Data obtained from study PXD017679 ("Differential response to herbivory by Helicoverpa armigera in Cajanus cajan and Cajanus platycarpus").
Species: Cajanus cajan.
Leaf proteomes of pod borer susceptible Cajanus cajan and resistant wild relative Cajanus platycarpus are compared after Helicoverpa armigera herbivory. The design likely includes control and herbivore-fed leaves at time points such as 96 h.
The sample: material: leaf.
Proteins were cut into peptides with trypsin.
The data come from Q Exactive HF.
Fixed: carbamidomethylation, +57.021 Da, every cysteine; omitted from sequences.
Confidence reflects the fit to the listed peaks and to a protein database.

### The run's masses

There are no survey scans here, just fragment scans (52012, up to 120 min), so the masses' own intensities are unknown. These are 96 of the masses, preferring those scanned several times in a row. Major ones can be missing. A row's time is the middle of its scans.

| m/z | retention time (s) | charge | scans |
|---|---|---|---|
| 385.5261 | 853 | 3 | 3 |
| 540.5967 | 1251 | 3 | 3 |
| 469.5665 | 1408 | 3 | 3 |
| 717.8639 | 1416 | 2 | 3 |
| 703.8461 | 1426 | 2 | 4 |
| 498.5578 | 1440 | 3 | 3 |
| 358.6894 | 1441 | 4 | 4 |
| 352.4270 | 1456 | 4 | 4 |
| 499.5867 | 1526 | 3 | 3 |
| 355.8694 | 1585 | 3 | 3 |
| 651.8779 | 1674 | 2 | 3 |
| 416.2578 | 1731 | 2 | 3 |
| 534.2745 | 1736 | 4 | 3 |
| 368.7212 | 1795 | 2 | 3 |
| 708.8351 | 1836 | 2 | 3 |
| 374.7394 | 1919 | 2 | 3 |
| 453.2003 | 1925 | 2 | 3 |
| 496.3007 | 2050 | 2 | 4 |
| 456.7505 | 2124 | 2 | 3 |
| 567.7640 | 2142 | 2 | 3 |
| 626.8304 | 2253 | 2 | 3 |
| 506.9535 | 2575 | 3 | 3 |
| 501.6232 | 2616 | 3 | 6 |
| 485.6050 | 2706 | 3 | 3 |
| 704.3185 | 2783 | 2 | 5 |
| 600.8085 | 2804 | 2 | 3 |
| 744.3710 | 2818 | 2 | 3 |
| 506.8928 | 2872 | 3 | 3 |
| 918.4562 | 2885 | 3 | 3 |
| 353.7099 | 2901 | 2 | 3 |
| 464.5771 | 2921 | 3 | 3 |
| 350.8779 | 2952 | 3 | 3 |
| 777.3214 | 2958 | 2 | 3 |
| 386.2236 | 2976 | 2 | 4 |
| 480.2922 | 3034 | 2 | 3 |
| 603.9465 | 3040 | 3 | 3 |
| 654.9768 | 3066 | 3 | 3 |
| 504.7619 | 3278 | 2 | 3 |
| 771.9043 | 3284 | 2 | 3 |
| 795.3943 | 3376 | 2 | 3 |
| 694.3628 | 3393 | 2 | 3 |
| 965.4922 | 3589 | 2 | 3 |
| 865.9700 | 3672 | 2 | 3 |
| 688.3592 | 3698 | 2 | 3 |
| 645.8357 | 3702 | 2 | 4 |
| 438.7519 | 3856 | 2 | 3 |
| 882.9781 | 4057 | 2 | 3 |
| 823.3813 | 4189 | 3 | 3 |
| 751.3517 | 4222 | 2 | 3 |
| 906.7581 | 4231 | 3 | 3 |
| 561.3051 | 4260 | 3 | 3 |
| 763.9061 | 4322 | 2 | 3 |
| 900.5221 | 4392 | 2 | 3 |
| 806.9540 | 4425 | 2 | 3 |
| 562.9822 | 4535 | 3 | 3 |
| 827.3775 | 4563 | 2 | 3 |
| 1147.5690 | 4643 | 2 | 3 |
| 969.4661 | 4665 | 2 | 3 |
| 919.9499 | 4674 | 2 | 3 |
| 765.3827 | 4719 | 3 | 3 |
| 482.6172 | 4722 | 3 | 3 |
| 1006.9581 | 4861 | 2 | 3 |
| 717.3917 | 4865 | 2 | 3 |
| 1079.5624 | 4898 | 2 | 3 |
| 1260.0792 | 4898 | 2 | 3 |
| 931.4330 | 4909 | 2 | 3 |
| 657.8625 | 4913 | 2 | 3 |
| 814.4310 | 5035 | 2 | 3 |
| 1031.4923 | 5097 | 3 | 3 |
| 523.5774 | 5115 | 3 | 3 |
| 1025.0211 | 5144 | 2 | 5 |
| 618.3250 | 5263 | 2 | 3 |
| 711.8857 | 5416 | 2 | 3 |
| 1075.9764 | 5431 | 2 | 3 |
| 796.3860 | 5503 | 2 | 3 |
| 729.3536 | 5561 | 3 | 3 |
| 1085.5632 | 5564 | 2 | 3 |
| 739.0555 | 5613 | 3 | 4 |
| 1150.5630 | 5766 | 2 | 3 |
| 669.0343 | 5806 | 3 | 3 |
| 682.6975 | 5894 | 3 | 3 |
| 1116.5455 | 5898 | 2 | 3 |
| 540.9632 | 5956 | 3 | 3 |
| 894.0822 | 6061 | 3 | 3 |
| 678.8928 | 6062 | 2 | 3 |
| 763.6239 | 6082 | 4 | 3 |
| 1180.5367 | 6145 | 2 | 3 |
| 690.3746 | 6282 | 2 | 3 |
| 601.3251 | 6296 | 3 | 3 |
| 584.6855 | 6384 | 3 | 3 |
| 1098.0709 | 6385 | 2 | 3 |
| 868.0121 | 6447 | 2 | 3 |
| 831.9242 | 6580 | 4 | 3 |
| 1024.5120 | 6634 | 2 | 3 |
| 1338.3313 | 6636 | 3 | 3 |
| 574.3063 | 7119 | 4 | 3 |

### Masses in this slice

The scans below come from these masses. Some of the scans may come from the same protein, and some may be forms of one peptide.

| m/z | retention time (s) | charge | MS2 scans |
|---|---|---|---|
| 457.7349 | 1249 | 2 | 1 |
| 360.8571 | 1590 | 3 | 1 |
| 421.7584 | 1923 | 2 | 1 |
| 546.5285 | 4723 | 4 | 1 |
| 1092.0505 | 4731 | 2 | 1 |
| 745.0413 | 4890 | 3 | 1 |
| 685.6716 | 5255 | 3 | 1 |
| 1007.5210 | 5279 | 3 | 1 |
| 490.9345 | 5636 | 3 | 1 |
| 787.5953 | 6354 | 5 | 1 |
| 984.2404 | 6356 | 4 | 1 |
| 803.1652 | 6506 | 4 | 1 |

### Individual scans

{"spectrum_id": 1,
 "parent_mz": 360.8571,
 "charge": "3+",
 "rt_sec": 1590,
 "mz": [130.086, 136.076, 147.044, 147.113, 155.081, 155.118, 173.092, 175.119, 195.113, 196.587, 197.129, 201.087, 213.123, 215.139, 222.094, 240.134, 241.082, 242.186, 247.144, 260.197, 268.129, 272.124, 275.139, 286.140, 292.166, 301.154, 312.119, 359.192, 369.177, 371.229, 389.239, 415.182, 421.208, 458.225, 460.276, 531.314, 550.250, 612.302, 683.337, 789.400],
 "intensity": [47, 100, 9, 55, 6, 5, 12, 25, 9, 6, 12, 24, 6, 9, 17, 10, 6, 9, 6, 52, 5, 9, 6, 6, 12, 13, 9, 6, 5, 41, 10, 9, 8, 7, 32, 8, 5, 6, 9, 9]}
Rank 1: YKEEAAELK (99%)
Assignments: y1 (147.113), y2 (260.197), y3 (389.239), y4 (460.276), y5 (531.314), y7 (789.400), b2 (292.166), b3 (421.208), b4 (550.250), y1-NH3 (130.086), y2-H2O (242.186), y3-H2O (371.229), b2-NH3 (275.139), internal-EA-CO (173.092), internal-EA (201.087), internal-EAA (272.124), internal-KEEA (458.225), immonium Y (136.076)

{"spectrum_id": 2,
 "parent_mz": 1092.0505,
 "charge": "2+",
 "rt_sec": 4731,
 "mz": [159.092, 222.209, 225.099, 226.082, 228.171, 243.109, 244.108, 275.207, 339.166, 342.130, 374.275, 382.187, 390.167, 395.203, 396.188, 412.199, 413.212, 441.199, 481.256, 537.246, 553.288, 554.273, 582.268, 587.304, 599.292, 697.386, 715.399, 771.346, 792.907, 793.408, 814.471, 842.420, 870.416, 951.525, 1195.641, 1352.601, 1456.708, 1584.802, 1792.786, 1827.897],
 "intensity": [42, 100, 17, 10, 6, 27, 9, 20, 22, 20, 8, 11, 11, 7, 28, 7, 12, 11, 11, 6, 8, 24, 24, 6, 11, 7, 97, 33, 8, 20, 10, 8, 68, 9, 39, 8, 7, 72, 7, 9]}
Rank 1: QNLGWPYEPFHVPEDVKK (99%)
Assignments: y2 (275.207), y3 (374.275), y6 (715.399), y7 (814.471), y8 (951.525), y10 (1195.641), y13 (1584.802), y13++ (792.907), y15 (1827.897), b2 (243.109), b4 (413.212), b5 (599.292), y6-H2O (697.386), b2-H2O (225.099), b2-NH3 (226.082), b3-NH3 (339.166), b4-H2O (395.203), b4-NH3 (396.188), b5-NH3 (582.268), b11-NH3 (1352.601), b15-NH3 (1792.786), internal-VK (228.171), internal-GW (244.108), internal-PED (342.130), internal-PFH (382.187), internal-PYE (390.167), internal-VPED (441.199), internal-PFHV (481.256), internal-PYEPFH (771.346), immonium W (159.092)

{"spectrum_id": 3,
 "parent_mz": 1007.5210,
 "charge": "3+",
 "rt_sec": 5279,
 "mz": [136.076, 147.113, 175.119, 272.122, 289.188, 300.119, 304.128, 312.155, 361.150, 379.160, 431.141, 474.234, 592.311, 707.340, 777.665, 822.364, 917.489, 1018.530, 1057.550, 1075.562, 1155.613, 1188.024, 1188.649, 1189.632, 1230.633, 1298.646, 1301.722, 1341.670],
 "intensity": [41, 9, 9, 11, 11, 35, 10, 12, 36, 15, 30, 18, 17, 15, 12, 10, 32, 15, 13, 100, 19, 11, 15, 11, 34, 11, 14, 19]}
Rank 1: GGYTISDNSTGNKPDVILIGTGSELEIAAK (90%)
Assignments: y1 (147.113), y3 (289.188), y9 (917.489), y10 (1018.530), y11 (1075.562), y12 (1188.649), y13 (1301.722), b4 (379.160), y11-H2O (1057.550), y23-NH3++ (1155.613), b4-H2O (361.150), b5-H2O (474.234), internal-PDV (312.155), immonium Y (136.076)

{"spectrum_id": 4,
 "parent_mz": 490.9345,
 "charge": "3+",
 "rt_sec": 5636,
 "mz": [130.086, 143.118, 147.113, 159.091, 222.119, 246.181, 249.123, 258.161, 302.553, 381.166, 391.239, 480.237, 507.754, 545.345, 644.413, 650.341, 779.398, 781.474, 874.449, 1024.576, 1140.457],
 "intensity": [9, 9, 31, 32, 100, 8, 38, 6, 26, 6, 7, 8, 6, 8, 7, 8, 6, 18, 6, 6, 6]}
Rank 1: FEGLGWHVIWVK (99%)
Assignments: y1 (147.113), y2 (246.181), y4 (545.345), y5 (644.413), y6 (781.474), y6++ (391.239), y8 (1024.576), y1-NH3 (130.086), a2 (249.123), internal-GWH (381.166), internal-GWHV (480.237), immonium W (159.091)

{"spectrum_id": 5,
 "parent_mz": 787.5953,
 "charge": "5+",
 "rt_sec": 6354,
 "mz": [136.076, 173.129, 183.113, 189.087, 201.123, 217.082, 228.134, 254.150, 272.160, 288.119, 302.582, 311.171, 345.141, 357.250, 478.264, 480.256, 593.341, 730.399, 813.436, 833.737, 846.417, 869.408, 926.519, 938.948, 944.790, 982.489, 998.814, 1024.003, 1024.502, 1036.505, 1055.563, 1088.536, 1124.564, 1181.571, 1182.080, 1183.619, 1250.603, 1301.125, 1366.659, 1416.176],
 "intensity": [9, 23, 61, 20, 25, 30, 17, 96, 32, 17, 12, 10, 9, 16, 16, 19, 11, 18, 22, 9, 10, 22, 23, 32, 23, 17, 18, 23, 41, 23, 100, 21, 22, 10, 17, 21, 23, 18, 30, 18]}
Rank 1: LSALSEAGVIYVMTHDSIGLGEDGPTHQPVEHLASFR (90%)
Assignments: y4 (480.256), y5 (593.341), y6 (730.399), y9 (1055.563), y10 (1183.619), y17++ (938.948), y19++ (1024.003), y22++ (1181.571), y23+++ (833.737), b2 (201.123), b3 (272.160), b2-H2O (183.113), b3-H2O (254.150), a2 (173.129), internal-SE-CO (189.087), internal-SE (217.082), internal-AGV (228.134), internal-SEA (288.119), internal-SEAG (345.141), immonium Y (136.076), y19++ 13C (1024.502), y22++ 13C (1182.080)
Probable co-eluting peptide: KDEDLLVLPTDAALFEDPSFK, charge 3, m/z 788.41; its peaks: y4 (478.264), b7 (813.436), y7 (869.408), b8 (926.519), y8 (982.489), y10 (1124.564)

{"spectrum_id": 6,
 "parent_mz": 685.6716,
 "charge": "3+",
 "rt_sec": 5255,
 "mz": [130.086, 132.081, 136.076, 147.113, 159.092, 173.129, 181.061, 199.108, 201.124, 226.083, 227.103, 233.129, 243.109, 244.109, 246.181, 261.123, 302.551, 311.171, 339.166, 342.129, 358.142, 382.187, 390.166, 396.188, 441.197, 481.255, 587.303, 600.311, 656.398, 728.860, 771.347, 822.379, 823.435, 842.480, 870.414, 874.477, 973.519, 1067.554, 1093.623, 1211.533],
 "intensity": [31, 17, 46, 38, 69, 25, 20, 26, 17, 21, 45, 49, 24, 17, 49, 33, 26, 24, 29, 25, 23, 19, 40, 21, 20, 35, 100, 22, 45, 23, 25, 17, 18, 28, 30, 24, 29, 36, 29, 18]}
Compared with scan 2, the neutral mass is about 128.09 Da lighter. Shared peaks include that scan's b2. Moved by the same mass: scan 2's y2 to 147.113 (y1 here), y3 to 246.181 (y2 here), y6 to 587.303 (y5 here), y8 to 823.435 (y7 here), y10 to 1067.554 (y9 here).
Rank 1: QNLGWPYEPFHVPEDVK (90%)
Assignments: y1 (147.113), y2 (246.181), y5 (587.303), y7 (823.435), y9 (1067.554), y12++ (728.860), b2 (243.109), y1-NH3 (130.086), b2-NH3 (226.083), b3-NH3 (339.166), b4-NH3 (396.188), internal-EP-CO (199.108), internal-EP (227.103), internal-PY-CO (233.129), internal-GW (244.109), internal-PY (261.123), internal-PED (342.129), internal-PFH (382.187), internal-PYE (390.166), internal-VPED (441.197), internal-PFHV (481.255), internal-PYEPFH (771.347), immonium Y (136.076), immonium W (159.092)

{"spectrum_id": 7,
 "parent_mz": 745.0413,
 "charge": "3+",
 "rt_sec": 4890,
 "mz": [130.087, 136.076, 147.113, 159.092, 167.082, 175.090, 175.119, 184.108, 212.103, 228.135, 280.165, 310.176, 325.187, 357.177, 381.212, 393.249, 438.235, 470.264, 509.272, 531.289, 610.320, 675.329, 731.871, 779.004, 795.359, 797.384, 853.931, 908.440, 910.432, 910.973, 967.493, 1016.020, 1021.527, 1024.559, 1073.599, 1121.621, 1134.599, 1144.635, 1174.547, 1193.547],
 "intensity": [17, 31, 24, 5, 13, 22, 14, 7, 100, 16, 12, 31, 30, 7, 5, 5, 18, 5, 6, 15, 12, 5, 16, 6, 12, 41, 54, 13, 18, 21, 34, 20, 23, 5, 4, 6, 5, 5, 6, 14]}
Rank 1: AMPNILMLRPADGNETAGAYK (99%)
Assignments: y1 (147.113), y2 (310.176), y3 (381.212), y4 (438.235), y5 (509.272), y6 (610.320), y9 (910.432), y12 (1193.547), y13++ (675.329), y14++ (731.871), y15++ (797.384), y16++ (853.931), y18++ (967.493), y19++ (1016.020), y1-NH3 (130.087), a2 (175.090), internal-PN-CO (184.108), internal-PN (212.103), internal-NI (228.135), internal-PNI (325.187), immonium Y (136.076)

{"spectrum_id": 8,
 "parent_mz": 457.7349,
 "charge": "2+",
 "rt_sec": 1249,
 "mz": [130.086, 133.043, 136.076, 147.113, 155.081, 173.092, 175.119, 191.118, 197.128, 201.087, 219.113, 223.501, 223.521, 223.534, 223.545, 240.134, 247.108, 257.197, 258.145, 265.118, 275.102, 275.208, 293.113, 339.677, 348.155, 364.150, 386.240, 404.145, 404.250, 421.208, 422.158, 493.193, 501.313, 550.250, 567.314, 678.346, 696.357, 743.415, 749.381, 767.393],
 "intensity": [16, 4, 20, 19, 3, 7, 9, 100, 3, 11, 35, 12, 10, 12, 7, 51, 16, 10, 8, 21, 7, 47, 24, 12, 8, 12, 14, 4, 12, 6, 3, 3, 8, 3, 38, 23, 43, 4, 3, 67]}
Rank 1: FAEYEKK (99%)
Assignments: y1 (147.113), y2 (275.208), y3 (404.250), y4 (567.314), y5 (696.357), y6 (767.393), b2 (219.113), b3 (348.155), y1-NH3 (130.086), y2-H2O (257.197), y3-H2O (386.240), y5-H2O (678.346), y5-H2O++ (339.677), y6-H2O (749.381), a2 (191.118), internal-AE-CO (173.092), internal-AE (201.087), internal-EK-H2O (240.134), internal-EK (258.145), internal-EY-CO (265.118), internal-EY-H2O (275.102), internal-EY (293.113), internal-AEY (364.150), internal-EYE-H2O (404.145), internal-YEK (421.208), internal-EYE (422.158), internal-AEYE (493.193), internal-EYEK (550.250), immonium Y (136.076)

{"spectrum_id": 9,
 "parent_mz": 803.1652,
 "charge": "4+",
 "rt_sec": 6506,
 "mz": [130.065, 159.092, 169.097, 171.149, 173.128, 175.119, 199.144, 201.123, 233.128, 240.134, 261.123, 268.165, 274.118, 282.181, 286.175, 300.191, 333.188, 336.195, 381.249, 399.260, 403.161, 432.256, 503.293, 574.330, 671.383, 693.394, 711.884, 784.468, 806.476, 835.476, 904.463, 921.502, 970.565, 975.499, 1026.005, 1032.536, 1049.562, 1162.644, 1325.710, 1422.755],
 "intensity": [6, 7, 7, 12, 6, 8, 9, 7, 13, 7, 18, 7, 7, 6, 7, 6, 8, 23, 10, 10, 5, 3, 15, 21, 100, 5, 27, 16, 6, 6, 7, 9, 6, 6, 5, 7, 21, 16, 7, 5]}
Rank 1: VVSLVSWELFDEQSEAYKESVLPAAVSAR (90%)
Assignments: y1 (175.119), y3 (333.188), y4 (432.256), y5 (503.293), y6 (574.330), y7 (671.383), y7++ (336.195), y8 (784.468), y10 (970.565), y26+++ (975.499), b2 (199.144), b3 (286.175), b4 (399.260), b3-H2O (268.165), b4-H2O (381.249), a2 (171.149), internal-PA (169.097), internal-SL-CO (173.128), internal-SL (201.123), internal-PAA (240.134), internal-SW (274.118), internal-LPA (282.181), internal-VSL (300.191), internal-SWE (403.161), immonium W (159.092)

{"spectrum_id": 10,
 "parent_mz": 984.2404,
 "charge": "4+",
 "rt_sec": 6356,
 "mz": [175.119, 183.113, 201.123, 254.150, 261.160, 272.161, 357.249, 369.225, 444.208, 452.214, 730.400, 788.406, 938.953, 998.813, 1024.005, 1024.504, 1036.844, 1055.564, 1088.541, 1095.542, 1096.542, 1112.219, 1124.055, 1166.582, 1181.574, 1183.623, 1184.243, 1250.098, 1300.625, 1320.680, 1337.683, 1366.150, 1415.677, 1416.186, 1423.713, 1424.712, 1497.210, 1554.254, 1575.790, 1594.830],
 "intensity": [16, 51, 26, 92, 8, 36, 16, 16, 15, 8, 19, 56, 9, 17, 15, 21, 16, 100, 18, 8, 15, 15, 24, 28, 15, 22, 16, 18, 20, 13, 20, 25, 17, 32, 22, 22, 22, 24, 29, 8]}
Same neutral mass as scan 5, at another charge and at about the same time. Shared peaks include that scan's b2, b3, y6, y9, y10, y17++, y19++ and y22++.
Rank 1: LSALSEAGVIYVMTHDSIGLGEDGPTHQPVEHLASFR (90%)
Assignments: y1 (175.119), y6 (730.400), y9 (1055.564), y10 (1183.623), y11 (1320.680), y14 (1575.790), y14++ (788.406), y17++ (938.953), y19++ (1024.005), y21++ (1124.055), y22++ (1181.574), y23++ (1250.098), y24++ (1300.625), y25++ (1366.150), y26++ (1415.677), y27++ (1497.210), b2 (201.123), b3 (272.161), b2-H2O (183.113), b3-H2O (254.150), y19++ 13C (1024.504), y26++ 13C (1416.186)

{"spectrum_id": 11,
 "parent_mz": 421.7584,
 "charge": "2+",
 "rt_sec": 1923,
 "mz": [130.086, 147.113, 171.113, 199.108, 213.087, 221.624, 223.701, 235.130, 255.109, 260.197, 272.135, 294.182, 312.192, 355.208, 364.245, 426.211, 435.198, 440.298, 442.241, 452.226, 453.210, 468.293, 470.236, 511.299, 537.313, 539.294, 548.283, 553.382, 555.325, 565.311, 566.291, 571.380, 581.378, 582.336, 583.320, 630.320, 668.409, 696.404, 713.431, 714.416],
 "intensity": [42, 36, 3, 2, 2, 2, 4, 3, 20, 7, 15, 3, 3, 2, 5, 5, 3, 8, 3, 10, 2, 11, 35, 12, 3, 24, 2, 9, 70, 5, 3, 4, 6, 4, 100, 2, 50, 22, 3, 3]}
Rank 1: DRPTLIK (99%)
Assignments: y1 (147.113), y2 (260.197), y5 (571.380), y6++ (364.245), b2 (272.135), b4 (470.236), b5 (583.320), b6 (696.404), y1-NH3 (130.086), b2-NH3 (255.109), b4-H2O (452.226), b4-NH3 (453.210), b5-H2O (565.311), b5-NH3 (566.291), a4 (442.241), a5 (555.325), a6 (668.409), internal-PT-CO (171.113), internal-PT (199.108), internal-PTL-H2O (294.182), internal-PTL (312.192), internal-RPT (355.208), internal-RPTL (468.293)

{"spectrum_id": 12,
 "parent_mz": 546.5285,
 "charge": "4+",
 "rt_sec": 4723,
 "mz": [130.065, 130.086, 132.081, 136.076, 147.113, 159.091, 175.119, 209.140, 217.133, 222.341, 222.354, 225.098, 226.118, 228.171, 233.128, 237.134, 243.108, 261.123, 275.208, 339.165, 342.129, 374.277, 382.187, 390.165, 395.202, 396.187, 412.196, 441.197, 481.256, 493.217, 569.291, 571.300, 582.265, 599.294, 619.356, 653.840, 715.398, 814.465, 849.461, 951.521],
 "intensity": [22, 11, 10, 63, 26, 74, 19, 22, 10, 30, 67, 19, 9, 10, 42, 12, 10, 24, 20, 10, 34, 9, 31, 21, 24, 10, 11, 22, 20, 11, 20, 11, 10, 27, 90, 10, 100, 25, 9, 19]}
The same neutral mass as scan 2, at another charge and at about the same time. The peaks in common include scan 2's b2, b5, y2, y3, y6, y7 and y8.
Rank 1: QNLGWPYEPFHVPEDVKK (90%)
Assignments: y1 (147.113), y2 (275.208), y3 (374.277), y6 (715.398), y7 (814.465), y8 (951.521), b2 (243.108), b5 (599.294), y1-NH3 (130.086), y11-H2O++ (653.840), b2-H2O (225.098), b3-NH3 (339.165), b4-H2O (395.202), b4-NH3 (396.187), b5-NH3 (582.265), a5 (571.300), internal-HV-CO (209.140), internal-VK (228.171), internal-PY-CO (233.128), internal-HV (237.134), internal-PY (261.123), internal-PED (342.129), internal-PFH (382.187), internal-PYE (390.165), internal-VPED (441.197), internal-PFHV (481.256), internal-PEDVK (569.291), immonium Y (136.076), immonium W (159.091)

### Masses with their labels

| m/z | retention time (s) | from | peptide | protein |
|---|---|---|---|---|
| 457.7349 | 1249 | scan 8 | FAEYEKK | a variant or close relative of transketolase (A0A151RWZ7) |
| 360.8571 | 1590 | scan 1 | YKEEAAELK | a variant or close relative of transketolase (A0A151RWZ7) |
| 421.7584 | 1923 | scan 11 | DRPTLIK | a variant or close relative of transketolase (A0A151RWZ7) |
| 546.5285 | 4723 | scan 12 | QNLGWPYEPFHVPEDVKK | a variant or close relative of transketolase (A0A151RWZ7) |
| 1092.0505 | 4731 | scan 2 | QNLGWPYEPFHVPEDVKK | a variant or close relative of transketolase (A0A151RWZ7) |
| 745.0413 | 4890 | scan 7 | AMPNILMLRPADGNETAGAYK | a variant or close relative of transketolase (A0A151RWZ7) |
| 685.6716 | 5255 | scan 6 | QNLGWPYEPFHVPEDVK | a variant or close relative of transketolase (A0A151RWZ7) |
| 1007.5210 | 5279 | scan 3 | GGYTISDNSTGNKPDVILIGTGSELEIAAK | a variant or close relative of transketolase (A0A151RWZ7) |
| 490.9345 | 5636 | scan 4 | FEGLGWHVIWVK | a variant or close relative of transketolase (A0A151RWZ7) |
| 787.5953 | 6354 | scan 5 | LSALSEAGVIYVMTHDSIGLGEDGPTHQPVEHLASFR | a variant or close relative of transketolase (A0A151RWZ7) |
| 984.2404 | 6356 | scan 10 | LSALSEAGVIYVMTHDSIGLGEDGPTHQPVEHLASFR | a variant or close relative of transketolase (A0A151RWZ7) |
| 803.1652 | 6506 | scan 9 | VVSLVSWELFDEQSEAYKESVLPAAVSAR | a variant or close relative of transketolase (A0A151RWZ7) |

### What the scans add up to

- Scans 1, 2, 3, 4, 5, 6, 7, 8, 9, 10, 11 and 12: 10 peptides of transketolase (KK1_031309, A0A151RWZ7) or of its close relatives.